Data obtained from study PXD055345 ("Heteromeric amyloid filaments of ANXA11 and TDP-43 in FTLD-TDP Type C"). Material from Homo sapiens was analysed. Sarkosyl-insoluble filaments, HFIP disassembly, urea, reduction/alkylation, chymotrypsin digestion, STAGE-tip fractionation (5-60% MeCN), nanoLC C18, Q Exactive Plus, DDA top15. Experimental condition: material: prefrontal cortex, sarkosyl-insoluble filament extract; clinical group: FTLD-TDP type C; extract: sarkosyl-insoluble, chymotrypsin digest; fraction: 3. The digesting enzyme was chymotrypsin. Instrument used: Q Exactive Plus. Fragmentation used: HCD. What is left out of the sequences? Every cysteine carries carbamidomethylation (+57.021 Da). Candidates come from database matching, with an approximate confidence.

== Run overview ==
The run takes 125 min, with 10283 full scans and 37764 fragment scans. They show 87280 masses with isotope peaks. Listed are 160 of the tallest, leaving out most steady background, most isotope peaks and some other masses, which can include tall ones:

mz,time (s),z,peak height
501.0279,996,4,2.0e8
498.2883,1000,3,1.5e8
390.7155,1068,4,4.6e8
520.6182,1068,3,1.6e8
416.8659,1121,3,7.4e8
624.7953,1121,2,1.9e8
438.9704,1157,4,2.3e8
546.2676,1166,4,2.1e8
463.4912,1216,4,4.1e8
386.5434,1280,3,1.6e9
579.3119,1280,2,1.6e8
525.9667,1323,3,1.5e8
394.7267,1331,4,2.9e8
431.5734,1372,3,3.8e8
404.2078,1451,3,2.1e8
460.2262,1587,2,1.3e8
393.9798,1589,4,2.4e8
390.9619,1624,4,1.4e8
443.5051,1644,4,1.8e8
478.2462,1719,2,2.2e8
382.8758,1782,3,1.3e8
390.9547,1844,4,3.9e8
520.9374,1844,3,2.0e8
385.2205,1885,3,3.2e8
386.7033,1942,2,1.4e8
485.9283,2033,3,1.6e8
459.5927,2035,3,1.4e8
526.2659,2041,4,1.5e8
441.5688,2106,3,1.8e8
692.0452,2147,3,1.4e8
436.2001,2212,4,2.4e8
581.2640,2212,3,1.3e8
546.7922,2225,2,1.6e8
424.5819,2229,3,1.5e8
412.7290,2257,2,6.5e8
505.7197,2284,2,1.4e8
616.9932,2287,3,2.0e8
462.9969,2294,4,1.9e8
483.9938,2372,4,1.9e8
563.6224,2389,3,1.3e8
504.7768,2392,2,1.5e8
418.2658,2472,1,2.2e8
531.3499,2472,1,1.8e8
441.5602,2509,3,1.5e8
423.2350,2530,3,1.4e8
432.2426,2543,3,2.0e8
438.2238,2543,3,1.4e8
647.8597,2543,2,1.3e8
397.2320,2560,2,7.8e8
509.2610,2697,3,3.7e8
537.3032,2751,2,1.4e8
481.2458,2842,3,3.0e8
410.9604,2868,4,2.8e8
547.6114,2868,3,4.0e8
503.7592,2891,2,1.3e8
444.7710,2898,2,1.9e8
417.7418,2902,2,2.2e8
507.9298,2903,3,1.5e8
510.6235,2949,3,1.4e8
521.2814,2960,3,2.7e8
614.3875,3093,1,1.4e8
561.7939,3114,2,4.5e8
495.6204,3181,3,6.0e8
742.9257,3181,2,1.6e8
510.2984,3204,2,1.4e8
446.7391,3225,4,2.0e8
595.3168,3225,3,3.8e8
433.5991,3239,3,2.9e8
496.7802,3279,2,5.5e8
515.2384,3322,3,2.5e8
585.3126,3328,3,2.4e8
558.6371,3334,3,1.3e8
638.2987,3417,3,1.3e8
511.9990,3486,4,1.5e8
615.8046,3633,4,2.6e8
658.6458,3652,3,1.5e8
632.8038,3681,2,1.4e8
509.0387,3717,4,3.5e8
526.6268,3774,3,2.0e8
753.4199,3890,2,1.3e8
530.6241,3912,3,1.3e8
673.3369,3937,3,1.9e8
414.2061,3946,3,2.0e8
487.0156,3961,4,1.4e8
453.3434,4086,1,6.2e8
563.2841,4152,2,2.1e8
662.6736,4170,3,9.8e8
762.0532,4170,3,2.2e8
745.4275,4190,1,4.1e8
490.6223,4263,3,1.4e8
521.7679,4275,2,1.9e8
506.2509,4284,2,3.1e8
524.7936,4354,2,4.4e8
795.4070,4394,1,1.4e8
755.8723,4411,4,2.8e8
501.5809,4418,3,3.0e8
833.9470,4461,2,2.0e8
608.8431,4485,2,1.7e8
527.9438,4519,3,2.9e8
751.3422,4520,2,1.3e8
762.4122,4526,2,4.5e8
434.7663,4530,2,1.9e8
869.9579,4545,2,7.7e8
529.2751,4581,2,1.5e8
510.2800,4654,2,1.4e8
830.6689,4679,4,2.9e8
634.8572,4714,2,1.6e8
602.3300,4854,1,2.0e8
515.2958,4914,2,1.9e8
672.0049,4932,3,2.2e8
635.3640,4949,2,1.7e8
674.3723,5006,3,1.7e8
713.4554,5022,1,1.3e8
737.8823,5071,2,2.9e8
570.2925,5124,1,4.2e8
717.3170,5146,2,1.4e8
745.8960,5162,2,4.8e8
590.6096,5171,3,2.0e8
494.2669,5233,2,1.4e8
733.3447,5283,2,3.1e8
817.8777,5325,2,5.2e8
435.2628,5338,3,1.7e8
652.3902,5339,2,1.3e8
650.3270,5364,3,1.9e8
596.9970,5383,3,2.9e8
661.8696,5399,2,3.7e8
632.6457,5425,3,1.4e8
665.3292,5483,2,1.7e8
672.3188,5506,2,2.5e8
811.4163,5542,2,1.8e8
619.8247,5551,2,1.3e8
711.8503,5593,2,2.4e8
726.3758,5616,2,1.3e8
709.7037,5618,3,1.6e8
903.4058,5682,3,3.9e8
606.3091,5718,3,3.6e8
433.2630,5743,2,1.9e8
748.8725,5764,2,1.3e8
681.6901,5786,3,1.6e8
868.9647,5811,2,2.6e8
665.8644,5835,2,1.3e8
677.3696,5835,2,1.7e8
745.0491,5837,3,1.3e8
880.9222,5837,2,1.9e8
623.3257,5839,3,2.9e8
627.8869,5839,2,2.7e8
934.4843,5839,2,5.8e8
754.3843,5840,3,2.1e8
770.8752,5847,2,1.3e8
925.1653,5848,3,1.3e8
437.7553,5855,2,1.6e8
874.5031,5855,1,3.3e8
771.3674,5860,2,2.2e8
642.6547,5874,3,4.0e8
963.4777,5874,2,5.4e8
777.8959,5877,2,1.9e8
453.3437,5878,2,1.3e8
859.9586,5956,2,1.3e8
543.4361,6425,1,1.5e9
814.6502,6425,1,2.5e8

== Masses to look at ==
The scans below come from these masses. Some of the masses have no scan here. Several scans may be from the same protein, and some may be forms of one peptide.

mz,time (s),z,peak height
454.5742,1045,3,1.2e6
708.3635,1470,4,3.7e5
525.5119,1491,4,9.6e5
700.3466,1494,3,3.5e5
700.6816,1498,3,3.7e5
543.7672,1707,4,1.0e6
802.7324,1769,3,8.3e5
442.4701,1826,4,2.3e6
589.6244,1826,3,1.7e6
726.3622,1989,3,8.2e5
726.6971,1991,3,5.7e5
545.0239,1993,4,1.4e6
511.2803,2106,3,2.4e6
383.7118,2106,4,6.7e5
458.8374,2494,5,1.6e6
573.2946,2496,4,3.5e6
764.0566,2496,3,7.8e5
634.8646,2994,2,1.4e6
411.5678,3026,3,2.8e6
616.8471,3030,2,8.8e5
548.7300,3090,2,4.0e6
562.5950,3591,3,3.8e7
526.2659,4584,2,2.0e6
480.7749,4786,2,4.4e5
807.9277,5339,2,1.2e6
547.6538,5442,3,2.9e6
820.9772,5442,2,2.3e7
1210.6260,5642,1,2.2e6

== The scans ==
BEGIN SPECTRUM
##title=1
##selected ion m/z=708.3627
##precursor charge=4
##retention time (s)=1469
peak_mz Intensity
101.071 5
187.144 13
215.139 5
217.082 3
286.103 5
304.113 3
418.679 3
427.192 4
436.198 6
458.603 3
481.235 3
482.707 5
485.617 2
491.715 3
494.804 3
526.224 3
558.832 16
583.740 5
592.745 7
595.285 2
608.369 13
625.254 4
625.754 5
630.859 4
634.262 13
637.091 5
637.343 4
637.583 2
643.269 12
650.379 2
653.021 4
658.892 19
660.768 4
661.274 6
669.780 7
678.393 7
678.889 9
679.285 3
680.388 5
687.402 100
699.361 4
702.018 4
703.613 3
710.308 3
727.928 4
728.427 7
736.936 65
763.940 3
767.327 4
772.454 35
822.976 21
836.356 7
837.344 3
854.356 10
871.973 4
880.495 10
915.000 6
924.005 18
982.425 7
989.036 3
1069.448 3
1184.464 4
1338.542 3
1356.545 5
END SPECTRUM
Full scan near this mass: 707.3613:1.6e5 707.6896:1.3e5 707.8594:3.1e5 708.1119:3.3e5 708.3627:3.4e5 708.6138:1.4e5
Ion assignments: 101.071 is Imm-Q | 187.144 is a2+ | 215.139 is b2+ | 217.082 is DT internal | 286.103 is SDT-H2O internal | 304.113 is SDT internal | 418.679 is b8-H2O++ | 458.603 is y14+++ | 481.235 is b4+ | 482.707 is b9-H2O++ | 491.715 is b9++ | 494.804 is y9++ | 526.224 is b10-H2O++ | 558.832 is y11++ | 583.740 is b11-H2O++ | 592.745 is b11++ | 595.285 is b5+ | 608.369 is y12++ | 634.262 is b12-H2O++ | 643.269 is b12++ | 650.379 is y13-NH3++ | 658.892 is y13++ | 669.780 is b13-H2O++ | 678.393 is y14-H2O++ | 678.889 is y14-NH3++ | 687.402 is y14++ | 703.613 is parent-NH3++++ | 710.308 is b6+ | 727.928 is y15-H2O++ | 728.427 is y15-NH3++ | 736.936 is y15++ | 763.940 is y16-NH3++ | 767.327 is b7+ | 772.454 is y16++ | 822.976 is y17++ | 836.356 is b8-H2O+ | 837.344 is b8-NH3+ | 854.356 is b8+ | 871.973 is y18-NH3++ | 880.495 is y18++ | 915.000 is y19-H2O++ | 924.005 is y19++ | 982.425 is b9+ | 1069.448 is b10+ | 1184.464 is b11+ | 1338.542 is b13-H2O+ | 1356.545 is b13+
Match: TLEHNDGSQSDTAVGTVGAGGKKRRSSL via the M+2 peak (almost certain)
From: Regulating synaptic membrane exocytosis protein 1 (RIMS1, Q86UR5)

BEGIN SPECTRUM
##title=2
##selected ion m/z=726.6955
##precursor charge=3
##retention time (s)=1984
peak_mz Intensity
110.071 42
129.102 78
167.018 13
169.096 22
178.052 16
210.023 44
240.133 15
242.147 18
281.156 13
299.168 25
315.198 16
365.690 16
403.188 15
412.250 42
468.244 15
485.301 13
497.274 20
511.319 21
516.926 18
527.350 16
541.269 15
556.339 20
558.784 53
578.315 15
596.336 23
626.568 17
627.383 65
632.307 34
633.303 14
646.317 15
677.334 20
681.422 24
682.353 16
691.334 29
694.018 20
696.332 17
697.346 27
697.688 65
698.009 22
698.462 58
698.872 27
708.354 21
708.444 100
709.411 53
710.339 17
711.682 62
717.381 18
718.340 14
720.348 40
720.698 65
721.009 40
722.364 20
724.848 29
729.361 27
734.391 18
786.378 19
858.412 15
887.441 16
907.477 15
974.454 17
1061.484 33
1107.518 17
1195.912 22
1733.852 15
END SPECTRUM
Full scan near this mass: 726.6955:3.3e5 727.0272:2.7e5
Ion assignments: 485.301 is b4+ | 558.784 is b10++ | 632.307 is y5+ | 682.353 is b6-H2O+ | 696.332 is b13++ | 720.348 is parent-H2O+++ | 724.848 is b14++ | 729.361 is y6+ | 786.378 is y7+ | 887.441 is y8+ | 974.454 is y9+ | 1061.484 is y10+
Match: TRRASQSSLESSTGPPCIRS via the M+1 peak (highly likely)
From: Regulating synaptic membrane exocytosis protein 1 (RIMS1, Q86UR5)

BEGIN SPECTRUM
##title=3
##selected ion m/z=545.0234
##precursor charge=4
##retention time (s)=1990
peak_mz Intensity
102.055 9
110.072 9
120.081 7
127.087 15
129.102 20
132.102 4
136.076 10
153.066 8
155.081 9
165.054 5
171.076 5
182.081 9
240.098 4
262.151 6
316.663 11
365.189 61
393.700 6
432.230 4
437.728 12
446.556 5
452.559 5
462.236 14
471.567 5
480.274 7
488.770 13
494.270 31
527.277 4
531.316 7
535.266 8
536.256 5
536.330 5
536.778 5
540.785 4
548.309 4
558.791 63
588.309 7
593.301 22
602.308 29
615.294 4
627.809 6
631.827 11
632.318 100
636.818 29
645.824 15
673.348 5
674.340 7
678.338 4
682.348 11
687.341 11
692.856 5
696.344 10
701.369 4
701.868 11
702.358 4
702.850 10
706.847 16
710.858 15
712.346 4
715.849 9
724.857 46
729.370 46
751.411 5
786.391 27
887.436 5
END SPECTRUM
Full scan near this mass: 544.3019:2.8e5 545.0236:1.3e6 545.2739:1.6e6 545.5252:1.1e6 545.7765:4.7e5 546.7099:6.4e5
Ion assignments: 102.055 is Imm-E | 127.087 is GP-CO internal | 155.081 is GP internal | 262.151 is y2+ | 316.663 is y5++ | 365.189 is y6++ | 393.700 is y7++ | 437.728 is b8++ | 494.270 is b9++ | 527.277 is PCIR internal | 535.266 is y4+ | 558.791 is b10++ | 593.301 is b11-H2O++ | 602.308 is b11++ | 615.294 is y5-NH3+ | 632.318 is y5+ | 636.818 is b12-H2O++ | 645.824 is b12++ | 687.341 is b13-H2O++ | 696.344 is b13++ | 712.346 is y6-NH3+ | 715.849 is b14-H2O++ | 724.857 is b14++ | 729.370 is y6+ | 786.391 is y7+ | 887.436 is y8+
Match: TRRASQSSLESSTGPPCIRS (almost certain)
From: Regulating synaptic membrane exocytosis protein 1 (RIMS1, Q86UR5)

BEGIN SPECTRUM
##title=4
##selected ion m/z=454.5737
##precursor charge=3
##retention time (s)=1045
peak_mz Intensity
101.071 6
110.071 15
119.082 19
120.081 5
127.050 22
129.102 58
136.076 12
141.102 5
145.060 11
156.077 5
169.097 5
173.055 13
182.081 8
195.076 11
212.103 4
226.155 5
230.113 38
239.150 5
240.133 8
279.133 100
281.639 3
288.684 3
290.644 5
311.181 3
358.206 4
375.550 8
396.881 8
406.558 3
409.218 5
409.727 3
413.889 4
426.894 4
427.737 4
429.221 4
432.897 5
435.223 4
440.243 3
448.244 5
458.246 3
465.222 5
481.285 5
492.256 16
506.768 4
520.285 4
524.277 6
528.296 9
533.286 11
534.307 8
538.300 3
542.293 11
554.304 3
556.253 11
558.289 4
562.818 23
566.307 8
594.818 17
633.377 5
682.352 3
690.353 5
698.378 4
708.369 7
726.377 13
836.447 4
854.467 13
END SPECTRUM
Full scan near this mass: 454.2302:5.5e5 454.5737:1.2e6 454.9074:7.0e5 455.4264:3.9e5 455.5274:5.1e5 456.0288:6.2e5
Ion assignments: 101.071 is Imm-Q | 136.076 is Imm-Y | 182.081 is y1+ | 212.103 is b2-H2O+ | 230.113 is b2+ | 279.133 is y2+ | 358.206 is b3+ | 458.246 is b9++ | 506.768 is b10++ | 533.286 is b11-H2O++ | 542.293 is b11++ | 558.289 is y11-NH3++
Match: TQKPGSKSTPAPY (almost certain)
From: Regulating synaptic membrane exocytosis protein 1 (RIMS1, Q86UR5)

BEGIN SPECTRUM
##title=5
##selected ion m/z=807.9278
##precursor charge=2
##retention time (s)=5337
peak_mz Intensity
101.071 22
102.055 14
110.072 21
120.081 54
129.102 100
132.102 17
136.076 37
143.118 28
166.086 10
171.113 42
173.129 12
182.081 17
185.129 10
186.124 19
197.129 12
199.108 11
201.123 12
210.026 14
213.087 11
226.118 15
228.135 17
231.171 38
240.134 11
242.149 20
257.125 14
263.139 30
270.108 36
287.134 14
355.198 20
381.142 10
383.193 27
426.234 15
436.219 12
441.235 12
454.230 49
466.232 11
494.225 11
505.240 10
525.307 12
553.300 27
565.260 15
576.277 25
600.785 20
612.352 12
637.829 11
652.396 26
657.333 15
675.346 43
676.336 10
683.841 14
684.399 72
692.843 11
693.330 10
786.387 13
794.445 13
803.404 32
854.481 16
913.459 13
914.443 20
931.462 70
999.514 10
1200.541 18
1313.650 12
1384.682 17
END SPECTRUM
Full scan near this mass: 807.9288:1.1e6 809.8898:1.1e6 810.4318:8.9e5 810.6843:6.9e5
Ion assignments: 101.071 is Imm-Q | 120.081 is Imm-F | 132.102 is y1+ | 231.171 is y2+ | 242.149 is GLA internal | 270.108 is PDG internal | 383.193 is PDGL internal | 454.230 is PDGLA internal | 466.232 is b9++ | 505.240 is b5+ | 553.300 is PDGLAV internal | 576.277 is b6+ | 600.785 is b12++ | 657.333 is b13++ | 675.346 is b7+ | 683.841 is b14-H2O++ | 684.399 is y7+ | 692.843 is b14++ | 794.445 is y8-H2O+ | 803.404 is b8+ | 913.459 is b9-H2O+ | 914.443 is b9-NH3+ | 931.462 is b9+ | 1313.650 is b13+ | 1384.682 is b14+
Match: GDFGKAVQQPDGLAVL (almost certain)
From: Carbonic anhydrase 2 (CA2, P00918)

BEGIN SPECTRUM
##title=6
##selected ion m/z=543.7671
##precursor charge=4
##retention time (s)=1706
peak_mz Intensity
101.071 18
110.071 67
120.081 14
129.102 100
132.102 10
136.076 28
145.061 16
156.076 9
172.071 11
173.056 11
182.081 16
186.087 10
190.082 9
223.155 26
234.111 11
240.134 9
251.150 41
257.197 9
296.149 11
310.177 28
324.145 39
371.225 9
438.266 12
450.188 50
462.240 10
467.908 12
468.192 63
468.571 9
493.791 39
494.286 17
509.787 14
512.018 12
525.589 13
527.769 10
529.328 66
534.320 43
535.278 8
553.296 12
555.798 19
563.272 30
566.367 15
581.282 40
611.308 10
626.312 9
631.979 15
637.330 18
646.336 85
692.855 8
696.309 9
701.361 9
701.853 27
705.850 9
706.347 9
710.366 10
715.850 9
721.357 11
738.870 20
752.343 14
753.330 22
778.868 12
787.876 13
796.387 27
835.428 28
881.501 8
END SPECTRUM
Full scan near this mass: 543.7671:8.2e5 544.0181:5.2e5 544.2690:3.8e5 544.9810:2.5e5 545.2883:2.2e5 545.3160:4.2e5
Ion assignments: 101.071 is Imm-Q | 110.071 is Imm-H | 136.076 is Imm-Y | 145.061 is GS internal | 173.056 is DG internal | 182.081 is y1+ | 186.087 is GQ internal | 257.197 is KK internal | 296.149 is a2+ | 310.177 is y2+ | 324.145 is b2+ | 438.266 is y3+ | 450.188 is b4-H2O+ | 468.192 is b4+ | 509.787 is y8++ | 563.272 is b5-H2O+ | 566.367 is y4+ | 581.282 is b5+ | 637.330 is y11-H2O++ | 646.336 is y11++ | 696.309 is b6+ | 701.361 is y12-H2O++ | 701.853 is y12-NH3++ | 710.366 is y12++ | 738.870 is y13++ | 753.330 is b7+ | 787.876 is y14-NH3++ | 796.387 is y14++ | 881.501 is y7+
Match: HWGSLDGQGSEHTVDKKKY (almost certain)
From: Carbonic anhydrase 2 (CA2, P00918)

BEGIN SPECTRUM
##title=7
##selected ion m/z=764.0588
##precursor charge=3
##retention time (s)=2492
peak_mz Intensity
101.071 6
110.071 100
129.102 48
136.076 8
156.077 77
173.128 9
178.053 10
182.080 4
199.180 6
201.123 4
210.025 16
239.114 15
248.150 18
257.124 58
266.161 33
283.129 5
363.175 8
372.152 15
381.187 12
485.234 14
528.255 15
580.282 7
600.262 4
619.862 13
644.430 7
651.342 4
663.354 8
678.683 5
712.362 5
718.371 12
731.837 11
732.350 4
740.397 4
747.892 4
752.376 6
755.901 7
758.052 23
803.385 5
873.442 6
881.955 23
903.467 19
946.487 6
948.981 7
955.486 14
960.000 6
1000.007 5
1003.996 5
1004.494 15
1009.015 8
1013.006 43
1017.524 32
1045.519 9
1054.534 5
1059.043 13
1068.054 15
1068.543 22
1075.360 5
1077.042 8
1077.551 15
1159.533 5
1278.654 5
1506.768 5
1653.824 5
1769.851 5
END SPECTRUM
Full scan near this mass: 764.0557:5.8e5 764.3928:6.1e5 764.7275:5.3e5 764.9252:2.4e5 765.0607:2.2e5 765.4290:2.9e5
Ion assignments: 101.071 is Imm-Q | 110.071 is Imm-H | 156.077 is y1+ | 239.114 is y2-H2O+ | 248.150 is b2-H2O+ | 257.124 is y2+ | 266.161 is b2+ | 363.175 is b3-H2O+ | 372.152 is y3+ | 381.187 is b3+ | 485.234 is y4+ | 528.255 is b4+ | 600.262 is y5+ | 718.371 is y19+++ | 747.892 is b13++ | 758.052 is parent-H2O+++ | 873.442 is y16-NH3++ | 881.955 is y16++ | 903.467 is b16++ | 946.487 is y17-H2O++ | 955.486 is y17++ | 960.000 is b17++ | 1003.996 is y18-H2O++ | 1004.494 is y18-NH3++ | 1009.015 is b18-NH3++ | 1013.006 is y18++ | 1017.524 is b18++ | 1059.043 is b19-H2O++ | 1068.054 is b19++ | 1068.543 is y19-NH3++ | 1077.042 is y19++ | 1077.551 is y19++ M+1
Match: HKDFPIAKGERQSPVDIDTH (almost certain)
From: Carbonic anhydrase 2 (CA2, P00918)

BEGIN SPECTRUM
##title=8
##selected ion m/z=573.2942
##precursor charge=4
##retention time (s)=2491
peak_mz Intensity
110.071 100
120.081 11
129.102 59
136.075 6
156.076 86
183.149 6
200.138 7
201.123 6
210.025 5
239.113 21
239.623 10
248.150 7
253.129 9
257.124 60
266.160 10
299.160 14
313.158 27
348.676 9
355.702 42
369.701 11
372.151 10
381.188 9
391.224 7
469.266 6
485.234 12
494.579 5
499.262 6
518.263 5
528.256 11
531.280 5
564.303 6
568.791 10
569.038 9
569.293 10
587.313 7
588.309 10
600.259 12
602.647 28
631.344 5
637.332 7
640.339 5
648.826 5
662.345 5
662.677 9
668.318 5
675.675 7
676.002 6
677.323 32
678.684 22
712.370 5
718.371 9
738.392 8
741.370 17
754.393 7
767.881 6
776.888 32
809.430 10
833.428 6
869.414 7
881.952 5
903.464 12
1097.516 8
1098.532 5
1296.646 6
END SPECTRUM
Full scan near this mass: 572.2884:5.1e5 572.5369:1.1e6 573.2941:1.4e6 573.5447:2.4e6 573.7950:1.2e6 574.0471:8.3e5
The same neutral mass as scan 7, in a different charge state and at about the same time. Shared peaks include that scan's b16++, y1+, y2+, y3+, y4+, y5+, y16++ and y19+++.
Ion assignments: 110.071 is Imm-H | 120.081 is Imm-F | 156.076 is y1+ | 200.138 is AK internal | 239.113 is y2-H2O+ | 248.150 is b2-H2O+ | 257.124 is y2+ | 266.160 is b2+ | 313.158 is b5++ | 369.701 is b6++ | 372.151 is y3+ | 381.188 is b3+ | 469.266 is b8++ | 485.234 is y4+ | 494.579 is y13+++ | 518.263 is y14+++ | 528.256 is b4+ | 531.280 is b14+++ | 564.303 is b15+++ | 568.791 is parent-H2O++++ | 569.038 is parent-NH3++++ | 569.293 is parent-NH3++++ M+1 | 588.309 is y16+++ | 600.259 is y5+ | 602.647 is b16+++ | 631.344 is b11-H2O++ | 637.332 is y17+++ | 668.318 is y12-H2O++ | 675.675 is y18+++ | 677.323 is y12++ | 678.684 is b18+++ | 712.370 is b19+++ | 718.371 is y19+++ | 738.392 is b6+ | 741.370 is y13++ | 767.881 is y14-H2O++ | 776.888 is y14++ | 809.430 is b7+ | 833.428 is y15++ | 881.952 is y16++ | 903.464 is b16++
Match: HKDFPIAKGERQSPVDIDTH (almost certain)
From: Carbonic anhydrase 2 (CA2, P00918)

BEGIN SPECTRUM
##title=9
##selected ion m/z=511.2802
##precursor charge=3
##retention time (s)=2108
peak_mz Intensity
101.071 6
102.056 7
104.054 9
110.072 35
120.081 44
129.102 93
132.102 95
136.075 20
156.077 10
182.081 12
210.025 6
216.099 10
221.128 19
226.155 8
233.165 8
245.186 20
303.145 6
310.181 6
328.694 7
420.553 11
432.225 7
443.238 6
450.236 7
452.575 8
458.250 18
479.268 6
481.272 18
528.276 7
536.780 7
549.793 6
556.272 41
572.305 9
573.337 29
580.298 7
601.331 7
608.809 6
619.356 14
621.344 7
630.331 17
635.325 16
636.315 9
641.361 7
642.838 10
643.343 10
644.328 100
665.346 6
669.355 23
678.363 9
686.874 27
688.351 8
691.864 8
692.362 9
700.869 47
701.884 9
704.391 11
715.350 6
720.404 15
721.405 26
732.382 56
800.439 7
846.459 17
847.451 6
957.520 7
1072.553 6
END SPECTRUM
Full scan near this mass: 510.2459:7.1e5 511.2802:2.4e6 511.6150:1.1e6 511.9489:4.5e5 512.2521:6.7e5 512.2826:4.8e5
Ion assignments: 104.054 is Imm-M | 132.102 is y1+ | 216.099 is SGA internal | 245.186 is y2+ | 479.268 is b8++ | 536.780 is b9++ | 556.272 is PKDSGA internal | 580.298 is b10++ | 608.809 is b11++ | 635.325 is b12-H2O++ | 644.328 is b12++ | 691.864 is b13-H2O++ | 692.362 is b13-NH3++ | 700.869 is b13++ | 704.391 is a6+ | 715.350 is b6-NH3+ | 732.382 is b6+ | 1072.553 is b9+
Match: NKRTTMPKDSGALL (almost certain)
From: Regulating synaptic membrane exocytosis protein 1 (RIMS1, Q86UR5)

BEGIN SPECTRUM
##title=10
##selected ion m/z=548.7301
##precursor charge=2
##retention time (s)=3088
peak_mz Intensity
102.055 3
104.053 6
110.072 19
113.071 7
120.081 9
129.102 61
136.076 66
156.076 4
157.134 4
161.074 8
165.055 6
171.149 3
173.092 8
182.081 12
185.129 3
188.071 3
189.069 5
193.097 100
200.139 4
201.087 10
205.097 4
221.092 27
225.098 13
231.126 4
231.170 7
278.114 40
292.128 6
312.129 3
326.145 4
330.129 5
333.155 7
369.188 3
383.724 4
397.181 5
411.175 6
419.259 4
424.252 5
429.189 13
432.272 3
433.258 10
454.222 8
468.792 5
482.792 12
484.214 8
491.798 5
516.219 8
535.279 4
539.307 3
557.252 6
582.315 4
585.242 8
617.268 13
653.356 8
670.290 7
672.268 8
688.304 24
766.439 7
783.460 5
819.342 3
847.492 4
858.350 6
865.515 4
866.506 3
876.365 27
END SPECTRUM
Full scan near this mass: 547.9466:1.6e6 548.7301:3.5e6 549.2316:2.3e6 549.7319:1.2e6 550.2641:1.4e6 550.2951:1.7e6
Ion assignments: 104.053 is Imm-M | 110.072 is Imm-H | 136.076 is Imm-Y | 161.074 is GM-CO internal | 173.092 is AT internal | 189.069 is GM internal | 193.097 is a2+ | 205.097 is y1+ | 221.092 is b2+ | 225.098 is SH internal | 278.114 is b3+ | 292.128 is y2+ | 312.129 is SHS internal | 326.145 is TSH internal | 397.181 is ATSH internal | 411.175 is y3-H2O+ | 429.189 is y3+ | 516.219 is y4+ | 617.268 is y5+ | 670.290 is y6-H2O+ | 688.304 is y6+ | 819.342 is y7+ | 858.350 is y8-H2O+ | 876.365 is y8+
Match: GYGMATSHSW (almost certain)
From: A-kinase anchor protein 8-like (AKAP8L, Q9ULX6)

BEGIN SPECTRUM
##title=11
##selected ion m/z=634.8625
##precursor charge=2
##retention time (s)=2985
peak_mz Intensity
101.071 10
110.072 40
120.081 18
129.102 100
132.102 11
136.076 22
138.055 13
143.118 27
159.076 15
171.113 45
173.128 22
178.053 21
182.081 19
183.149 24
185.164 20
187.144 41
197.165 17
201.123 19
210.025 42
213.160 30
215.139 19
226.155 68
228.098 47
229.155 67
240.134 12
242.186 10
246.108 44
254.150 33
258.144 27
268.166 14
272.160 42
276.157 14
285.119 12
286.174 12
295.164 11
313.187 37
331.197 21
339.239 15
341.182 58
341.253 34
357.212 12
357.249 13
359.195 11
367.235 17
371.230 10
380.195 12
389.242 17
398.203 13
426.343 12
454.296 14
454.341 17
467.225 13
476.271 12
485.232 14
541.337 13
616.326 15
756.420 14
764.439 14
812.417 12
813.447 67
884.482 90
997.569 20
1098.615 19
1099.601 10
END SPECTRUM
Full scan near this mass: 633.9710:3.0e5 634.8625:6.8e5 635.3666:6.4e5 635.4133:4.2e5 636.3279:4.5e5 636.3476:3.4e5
Ion assignments: 101.071 is Imm-Q | 132.102 is y1+ | 143.118 is a2+ | 171.113 is b2+ | 229.155 is y2+ | 254.150 is b3-H2O+ | 268.166 is ATL-H2O internal | 272.160 is b3+ | 286.174 is ATL internal | 313.187 is SPK internal | 339.239 is y3-H2O+ | 357.212 is ATLA internal | 357.249 is y3+ | 367.235 is b4-H2O+ | 541.337 is y5+ | 756.420 is y7+ | 813.447 is y8+ | 884.482 is y9+ | 997.569 is y10+ | 1098.615 is y11+
Match: VATLAGSQSPKPL (almost certain)
From: Sodium-dependent proline transporter (SLC6A7, Q99884)

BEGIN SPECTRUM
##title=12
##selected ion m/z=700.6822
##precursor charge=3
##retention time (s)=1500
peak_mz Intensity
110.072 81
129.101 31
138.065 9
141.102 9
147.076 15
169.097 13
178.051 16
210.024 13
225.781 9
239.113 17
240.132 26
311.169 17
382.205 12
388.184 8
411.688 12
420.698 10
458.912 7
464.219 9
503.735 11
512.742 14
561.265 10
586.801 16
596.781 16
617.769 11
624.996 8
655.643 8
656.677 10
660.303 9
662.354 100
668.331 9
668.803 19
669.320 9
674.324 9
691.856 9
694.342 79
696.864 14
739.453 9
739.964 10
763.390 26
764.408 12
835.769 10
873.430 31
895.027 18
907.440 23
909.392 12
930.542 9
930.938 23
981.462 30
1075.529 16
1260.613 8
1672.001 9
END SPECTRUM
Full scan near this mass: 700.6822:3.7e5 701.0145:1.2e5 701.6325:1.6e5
Ion assignments: 110.072 is Imm-H | 239.113 is b2+ | 382.205 is y7++ | 411.688 is b7-H2O++ | 420.698 is b7++ | 464.219 is b8++ | 503.735 is b9-H2O++ | 512.742 is b9++ | 561.265 is b10++ | 586.801 is y12++ | 596.781 is b11++ | 660.303 is b13-NH3++ | 668.803 is b13++ | 694.342 is parent-H2O+++ | 763.390 is y7+ | 873.430 is y17++ | 907.440 is y9+ | 909.392 is b8-H2O+ | 930.938 is y18++ | 981.462 is y19++ | 1075.529 is y11+
Match: HTDSRKDSPPAGSPAGRSIY via the M+1 peak (highly likely)
From: E3 ubiquitin-protein ligase parkin (PRKN, O60260)

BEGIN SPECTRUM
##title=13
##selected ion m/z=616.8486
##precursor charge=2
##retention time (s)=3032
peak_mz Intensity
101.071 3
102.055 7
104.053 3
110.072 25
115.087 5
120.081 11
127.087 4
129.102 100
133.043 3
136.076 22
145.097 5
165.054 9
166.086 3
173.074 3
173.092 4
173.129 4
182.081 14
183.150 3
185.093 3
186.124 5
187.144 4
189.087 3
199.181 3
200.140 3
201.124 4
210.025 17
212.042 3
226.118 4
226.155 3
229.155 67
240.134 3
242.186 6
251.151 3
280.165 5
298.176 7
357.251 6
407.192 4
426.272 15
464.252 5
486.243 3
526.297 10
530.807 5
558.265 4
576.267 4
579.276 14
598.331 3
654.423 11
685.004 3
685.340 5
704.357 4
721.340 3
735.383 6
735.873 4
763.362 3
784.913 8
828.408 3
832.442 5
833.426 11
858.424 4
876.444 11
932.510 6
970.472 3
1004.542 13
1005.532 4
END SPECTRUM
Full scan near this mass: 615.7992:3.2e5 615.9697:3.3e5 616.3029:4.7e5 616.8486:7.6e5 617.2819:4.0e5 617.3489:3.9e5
Ion assignments: 136.076 is Imm-Y | 145.097 is a2+ | 173.092 is b2+ | 229.155 is y2+ | 280.165 is PSL-H2O internal | 298.176 is PSL internal | 357.251 is y3+ | 407.192 is KYD internal | 426.272 is PSLK internal | 464.252 is b4+ | 530.807 is y9++ | 579.276 is b5+ | 654.423 is y6+ | 763.362 is b7+ | 876.444 is b8+ | 932.510 is y8+ | 1004.542 is b9+
Match: TAKYDPSLKPL (almost certain)
From: Carbonic anhydrase 2 (CA2, P00918)

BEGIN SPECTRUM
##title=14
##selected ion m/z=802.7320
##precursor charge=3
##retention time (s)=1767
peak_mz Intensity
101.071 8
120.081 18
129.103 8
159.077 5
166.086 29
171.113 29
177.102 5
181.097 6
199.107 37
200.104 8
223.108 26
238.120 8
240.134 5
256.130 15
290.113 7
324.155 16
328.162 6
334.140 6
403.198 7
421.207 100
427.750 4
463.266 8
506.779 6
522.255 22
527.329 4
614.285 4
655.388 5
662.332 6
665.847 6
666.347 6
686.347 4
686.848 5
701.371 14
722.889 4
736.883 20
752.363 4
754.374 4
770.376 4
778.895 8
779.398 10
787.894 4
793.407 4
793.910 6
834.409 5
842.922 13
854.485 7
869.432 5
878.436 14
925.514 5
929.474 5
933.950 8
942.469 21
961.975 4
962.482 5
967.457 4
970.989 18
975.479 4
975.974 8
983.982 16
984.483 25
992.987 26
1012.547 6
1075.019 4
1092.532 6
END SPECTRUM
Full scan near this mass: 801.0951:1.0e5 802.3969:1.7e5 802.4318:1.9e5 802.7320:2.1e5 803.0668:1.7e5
Ion assignments: 101.071 is Imm-Q | 120.081 is b2-H2O++ | 159.077 is AS internal | 166.086 is y1+ | 171.113 is TP-CO internal | 181.097 is TP-H2O internal | 199.107 is TP internal | 200.104 is AQ internal | 223.108 is y2+ | 238.120 is PTG-H2O internal | 240.134 is b2-NH3+ | 256.130 is PTG internal | 324.155 is y3+ | 328.162 is AQQ internal | 403.198 is y4-H2O+ | 421.207 is y4+ | 427.750 is b8++ | 463.266 is b9++ | 506.779 is b10++ | 522.255 is y5+ | 527.329 is b5+ | 655.388 is b6+ | 686.347 is b14++ | 686.848 is b14++ M+1 | 770.376 is b16-NH3++ | 778.895 is b16++ | 779.398 is b16++ M+1 | 834.409 is b17-NH3++ | 842.922 is b17++ | 854.485 is b8+ | 869.432 is b18-H2O++ | 878.436 is b18++ | 925.514 is b9+ | 933.950 is b19-NH3++ | 942.469 is b19++ | 983.982 is b20-H2O++ | 984.483 is b20-NH3++ | 992.987 is b20++ | 1012.547 is b10+ | 1075.019 is y22++
Match: KQKAAQQAASSSGQGQQAQTPTGF via the M+1 peak (almost certain)
From: a variant or close relative of Casein kinase I isoform alpha (CSNK1A1, P48729)

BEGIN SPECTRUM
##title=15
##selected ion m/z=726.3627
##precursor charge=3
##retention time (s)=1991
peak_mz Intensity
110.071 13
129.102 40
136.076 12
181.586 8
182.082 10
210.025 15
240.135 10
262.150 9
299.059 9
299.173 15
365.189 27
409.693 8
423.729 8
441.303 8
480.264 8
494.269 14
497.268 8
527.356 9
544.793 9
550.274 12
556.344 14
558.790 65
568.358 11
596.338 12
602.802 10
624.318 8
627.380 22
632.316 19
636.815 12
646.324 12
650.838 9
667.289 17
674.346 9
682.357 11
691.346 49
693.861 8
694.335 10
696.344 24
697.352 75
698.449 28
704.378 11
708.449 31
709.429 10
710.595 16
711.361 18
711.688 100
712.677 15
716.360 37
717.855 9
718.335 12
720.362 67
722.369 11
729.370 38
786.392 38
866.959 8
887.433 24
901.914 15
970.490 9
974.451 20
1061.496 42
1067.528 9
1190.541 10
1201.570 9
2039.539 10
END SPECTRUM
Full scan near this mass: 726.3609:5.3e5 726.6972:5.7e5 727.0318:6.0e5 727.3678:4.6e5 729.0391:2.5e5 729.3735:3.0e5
Same neutral mass as scan 3, at another charge and at about the same time. The peaks in common include that scan's b10++, b13++, y2+, y5+, y6+, y6++, y7+ and y8+.
Ion assignments: 262.150 is y2+ | 365.189 is y6++ | 494.269 is b9++ | 550.274 is b10-NH3++ | 558.790 is b10++ | 632.316 is y5+ | 636.815 is b12-H2O++ | 696.344 is b13++ | 711.361 is y6-H2O+ | 720.362 is parent-H2O+++ | 729.370 is y6+ | 786.392 is y7+ | 887.433 is y8+ | 901.914 is b17++ | 970.490 is b9-NH3+ | 1061.496 is y10+ | 1190.541 is y11+
Match: TRRASQSSLESSTGPPCIRS (highly likely)
From: Regulating synaptic membrane exocytosis protein 1 (RIMS1, Q86UR5)

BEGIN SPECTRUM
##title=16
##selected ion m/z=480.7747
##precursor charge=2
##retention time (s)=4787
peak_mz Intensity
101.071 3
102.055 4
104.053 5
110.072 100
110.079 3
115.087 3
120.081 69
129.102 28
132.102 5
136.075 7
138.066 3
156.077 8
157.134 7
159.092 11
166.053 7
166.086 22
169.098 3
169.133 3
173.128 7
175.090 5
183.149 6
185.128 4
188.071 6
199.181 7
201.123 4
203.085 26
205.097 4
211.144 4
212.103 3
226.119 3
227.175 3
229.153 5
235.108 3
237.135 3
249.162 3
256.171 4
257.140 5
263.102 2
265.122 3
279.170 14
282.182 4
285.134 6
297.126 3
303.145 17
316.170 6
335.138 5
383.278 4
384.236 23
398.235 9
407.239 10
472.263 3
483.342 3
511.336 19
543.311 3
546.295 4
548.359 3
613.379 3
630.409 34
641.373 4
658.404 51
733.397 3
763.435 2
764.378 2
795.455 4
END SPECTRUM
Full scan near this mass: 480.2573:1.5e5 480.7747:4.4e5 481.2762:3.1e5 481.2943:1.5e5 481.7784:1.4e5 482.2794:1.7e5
Ion assignments: 101.071 is Imm-Q | 110.072 is Imm-H | 120.081 is Imm-F | 166.086 is y1+ | 199.181 is LI-CO internal | 227.175 is LI internal | 256.171 is b4++ | 285.134 is y2-H2O+ | 303.145 is y2+ | 383.278 is b3+ | 398.235 is b6++ | 472.263 is parent-NH3++ | 483.342 is a4+ | 511.336 is b4+ | 630.409 is a5+ | 641.373 is b5-NH3+ | 658.404 is b5+ | 795.455 is b6+
Match: RLIQFHF (highly likely)
From: Carbonic anhydrase 2 (CA2, P00918)

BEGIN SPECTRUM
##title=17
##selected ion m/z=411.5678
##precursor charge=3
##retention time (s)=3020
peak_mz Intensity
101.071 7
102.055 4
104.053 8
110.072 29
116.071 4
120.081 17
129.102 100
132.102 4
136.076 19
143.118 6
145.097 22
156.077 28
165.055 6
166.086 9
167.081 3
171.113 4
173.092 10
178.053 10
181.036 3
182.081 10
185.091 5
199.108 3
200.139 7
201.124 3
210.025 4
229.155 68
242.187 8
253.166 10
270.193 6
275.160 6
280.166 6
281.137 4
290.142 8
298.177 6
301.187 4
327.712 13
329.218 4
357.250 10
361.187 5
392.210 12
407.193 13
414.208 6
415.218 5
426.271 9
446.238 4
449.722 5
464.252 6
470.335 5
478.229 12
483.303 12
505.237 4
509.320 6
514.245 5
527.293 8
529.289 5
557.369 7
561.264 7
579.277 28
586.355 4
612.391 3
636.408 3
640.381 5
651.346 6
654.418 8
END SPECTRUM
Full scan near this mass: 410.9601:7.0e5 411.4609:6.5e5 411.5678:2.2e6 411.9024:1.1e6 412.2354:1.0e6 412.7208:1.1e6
Same neutral mass as scan 13, at another charge and at about the same time. The peaks in common include that scan's b2+, b4+, b5+, y2+, y3+ and y6+.
Ion assignments: 132.102 is y1+ | 136.076 is Imm-Y | 145.097 is a2+ | 173.092 is b2+ | 229.155 is y2+ | 280.166 is PSL-H2O internal | 281.137 is b5-H2O++ | 290.142 is b5++ | 298.177 is PSL internal | 301.187 is b3+ | 327.712 is y6++ | 329.218 is SLK internal | 357.250 is y3+ | 407.193 is KYD internal | 426.271 is PSLK internal | 446.238 is b4-H2O+ | 464.252 is b4+ | 470.335 is y4+ | 478.229 is AKYD internal | 557.369 is y5+ | 561.264 is b5-H2O+ | 579.277 is b5+ | 636.408 is y6-H2O+ | 654.418 is y6+
Match: TAKYDPSLKPL (almost certain)
From: Carbonic anhydrase 2 (CA2, P00918)

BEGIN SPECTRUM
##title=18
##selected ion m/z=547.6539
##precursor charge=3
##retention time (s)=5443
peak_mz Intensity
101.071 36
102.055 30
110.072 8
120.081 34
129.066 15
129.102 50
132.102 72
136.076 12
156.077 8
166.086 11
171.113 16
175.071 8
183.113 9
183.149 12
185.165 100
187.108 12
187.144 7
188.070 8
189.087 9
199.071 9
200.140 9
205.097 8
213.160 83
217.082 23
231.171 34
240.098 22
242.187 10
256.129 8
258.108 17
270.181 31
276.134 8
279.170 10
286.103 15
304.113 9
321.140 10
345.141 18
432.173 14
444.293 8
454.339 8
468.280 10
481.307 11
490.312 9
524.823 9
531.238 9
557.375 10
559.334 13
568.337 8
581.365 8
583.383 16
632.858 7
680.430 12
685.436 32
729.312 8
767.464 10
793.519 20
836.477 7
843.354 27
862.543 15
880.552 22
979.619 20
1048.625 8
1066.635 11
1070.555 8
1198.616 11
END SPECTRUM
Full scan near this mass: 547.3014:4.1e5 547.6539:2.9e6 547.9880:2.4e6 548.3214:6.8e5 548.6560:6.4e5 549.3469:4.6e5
Ion assignments: 101.071 is Imm-Q | 102.055 is Imm-E | 132.102 is y1+ | 175.071 is SS internal | 185.165 is a2+ | 187.108 is SV internal | 189.087 is SE-CO internal | 199.071 is SE-H2O internal | 213.160 is b2+ | 217.082 is SE internal | 231.171 is y2+ | 240.098 is EQ-H2O internal | 242.187 is LK internal | 258.108 is EQ internal | 286.103 is SSE-H2O internal | 304.113 is SSE internal | 345.141 is SEQ internal | 432.173 is SSEQ internal | 454.339 is b4+ | 468.280 is LKEP internal | 481.307 is b9-H2O++ | 490.312 is b9++ | 524.823 is b10-H2O++ | 568.337 is b11-H2O++ | 583.383 is b5+ | 632.858 is b12-H2O++ | 680.430 is b6+ | 793.519 is b7+ | 862.543 is b8-H2O+ | 880.552 is b8+ | 979.619 is b9+
Match: IVLKEPISVSSEQVL (almost certain)
From: Carbonic anhydrase 2 (CA2, P00918)

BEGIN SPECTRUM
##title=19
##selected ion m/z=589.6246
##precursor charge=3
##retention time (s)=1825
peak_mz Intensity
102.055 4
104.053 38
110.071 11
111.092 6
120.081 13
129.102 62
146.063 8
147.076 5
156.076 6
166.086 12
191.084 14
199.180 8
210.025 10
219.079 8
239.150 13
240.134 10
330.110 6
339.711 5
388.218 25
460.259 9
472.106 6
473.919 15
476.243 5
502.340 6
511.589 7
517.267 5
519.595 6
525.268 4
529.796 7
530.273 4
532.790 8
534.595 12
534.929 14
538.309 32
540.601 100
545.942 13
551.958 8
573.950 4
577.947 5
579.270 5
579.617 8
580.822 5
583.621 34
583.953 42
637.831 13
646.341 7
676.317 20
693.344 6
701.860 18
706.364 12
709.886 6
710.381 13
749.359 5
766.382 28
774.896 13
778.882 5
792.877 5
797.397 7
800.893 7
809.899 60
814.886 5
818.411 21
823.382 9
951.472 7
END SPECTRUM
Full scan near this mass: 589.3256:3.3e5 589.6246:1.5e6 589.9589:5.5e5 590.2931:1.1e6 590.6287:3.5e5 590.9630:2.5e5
Ion assignments: 102.055 is Imm-E | 104.053 is Imm-M | 120.081 is Imm-F | 166.086 is y1+ | 191.084 is a2+ | 219.079 is b2+ | 330.110 is b3-H2O+ | 460.259 is y8++ | 473.919 is y12+++ | 529.796 is y9-NH3++ | 538.309 is y9++ | 545.942 is y14+++ | 583.621 is parent-H2O+++ | 583.953 is parent-NH3+++ | 637.831 is y11-NH3++ | 646.341 is y11++ | 701.860 is y12-NH3++ | 710.381 is y12++ | 749.359 is b13-NH3++ | 766.382 is y13-NH3++ | 774.896 is y13++ | 792.877 is b14-NH3++ | 809.899 is y14-NH3++ | 818.411 is y14++
Match: MSEQSERPRGRISSF (almost certain)
From: Regulating synaptic membrane exocytosis protein 1 (RIMS1, Q86UR5)

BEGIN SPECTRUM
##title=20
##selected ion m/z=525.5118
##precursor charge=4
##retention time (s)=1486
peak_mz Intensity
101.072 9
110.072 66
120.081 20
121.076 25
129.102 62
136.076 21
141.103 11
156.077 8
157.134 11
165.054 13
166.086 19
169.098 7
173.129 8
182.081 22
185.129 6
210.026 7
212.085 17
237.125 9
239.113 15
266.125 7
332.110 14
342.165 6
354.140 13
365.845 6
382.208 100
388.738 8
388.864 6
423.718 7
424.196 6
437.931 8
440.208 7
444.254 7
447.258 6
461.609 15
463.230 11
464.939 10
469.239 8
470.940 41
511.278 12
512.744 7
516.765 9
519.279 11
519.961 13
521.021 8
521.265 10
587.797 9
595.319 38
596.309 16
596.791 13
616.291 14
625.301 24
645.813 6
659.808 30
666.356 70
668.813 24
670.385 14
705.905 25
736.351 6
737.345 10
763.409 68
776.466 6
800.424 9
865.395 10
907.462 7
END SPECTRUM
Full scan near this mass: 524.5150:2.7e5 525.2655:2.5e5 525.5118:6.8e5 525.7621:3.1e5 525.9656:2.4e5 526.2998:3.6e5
Ion assignments: 110.072 is Imm-H | 136.076 is Imm-Y | 141.103 is PA-CO internal | 169.098 is PA internal | 182.081 is y1+ | 212.085 is b4-H2O++ | 239.113 is b2+ | 342.165 is b9+++ | 354.140 is b3+ | 382.208 is y7++ | 512.744 is b9++ | 595.319 is y5+ | 596.791 is b11++ | 616.291 is b12-H2O++ | 625.301 is b12++ | 659.808 is b13-H2O++ | 666.356 is y6+ | 668.813 is b13++ | 763.409 is y7+ | 907.462 is y9+
Match: HTDSRKDSPPAGSPAGRSIY (highly likely)
From: E3 ubiquitin-protein ligase parkin (PRKN, O60260)

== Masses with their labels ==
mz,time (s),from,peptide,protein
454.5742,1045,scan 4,TQKPGSKSTPAPY,RIMS1
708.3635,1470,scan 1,TLEHNDGSQSDTAVGTVGAGGKKRRSSL via the M+2 peak,RIMS1
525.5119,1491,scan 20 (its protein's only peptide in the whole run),HTDSRKDSPPAGSPAGRSIY,PRKN (rests on one peptide)
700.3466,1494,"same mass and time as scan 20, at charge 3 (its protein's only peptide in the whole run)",HTDSRKDSPPAGSPAGRSIY,PRKN (rests on one peptide)
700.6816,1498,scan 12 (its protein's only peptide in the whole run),HTDSRKDSPPAGSPAGRSIY via the M+1 peak,PRKN (rests on one peptide)
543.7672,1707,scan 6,HWGSLDGQGSEHTVDKKKY,CA2
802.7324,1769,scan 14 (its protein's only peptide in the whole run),KQKAAQQAASSSGQGQQAQTPTGF via the M+1 peak,a variant or close relative of CSNK1A1 (rests on one peptide)
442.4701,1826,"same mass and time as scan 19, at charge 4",MSEQSERPRGRISSF,RIMS1
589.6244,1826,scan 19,MSEQSERPRGRISSF,RIMS1
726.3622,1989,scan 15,TRRASQSSLESSTGPPCIRS,RIMS1
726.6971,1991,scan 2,TRRASQSSLESSTGPPCIRS via the M+1 peak,RIMS1
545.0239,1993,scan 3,TRRASQSSLESSTGPPCIRS,RIMS1
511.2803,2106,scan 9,NKRTTMPKDSGALL,RIMS1
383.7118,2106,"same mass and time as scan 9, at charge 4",NKRTTMPKDSGALL,RIMS1
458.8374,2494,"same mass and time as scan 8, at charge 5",HKDFPIAKGERQSPVDIDTH,CA2
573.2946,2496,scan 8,HKDFPIAKGERQSPVDIDTH,CA2
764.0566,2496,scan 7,HKDFPIAKGERQSPVDIDTH,CA2
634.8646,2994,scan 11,VATLAGSQSPKPL,SLC6A7
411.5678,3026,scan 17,TAKYDPSLKPL,CA2
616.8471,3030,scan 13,TAKYDPSLKPL,CA2
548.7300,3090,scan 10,GYGMATSHSW,AKAP8L
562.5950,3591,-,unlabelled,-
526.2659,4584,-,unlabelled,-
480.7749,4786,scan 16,RLIQFHF,CA2
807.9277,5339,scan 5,GDFGKAVQQPDGLAVL,CA2
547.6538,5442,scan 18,IVLKEPISVSSEQVL,CA2
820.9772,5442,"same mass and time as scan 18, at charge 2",IVLKEPISVSSEQVL,CA2
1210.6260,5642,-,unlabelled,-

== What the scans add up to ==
- Scans 1, 2, 3, 4, 9, 15 and 19: 5 peptides of Regulating synaptic membrane exocytosis protein 1 (RIMS1, Q86UR5). These scans cover residues 603-616, 1365-1379, 1407-1434, 1564-1576 and 1673-1692 of its 1692 residues.
- Scans 5, 6, 7, 8, 13, 16, 17 and 18: 6 peptides of Carbonic anhydrase 2 (CA2, P00918). These scans cover residues 17-47, 89-114, 128-143 and 209-223 of its 260 residues.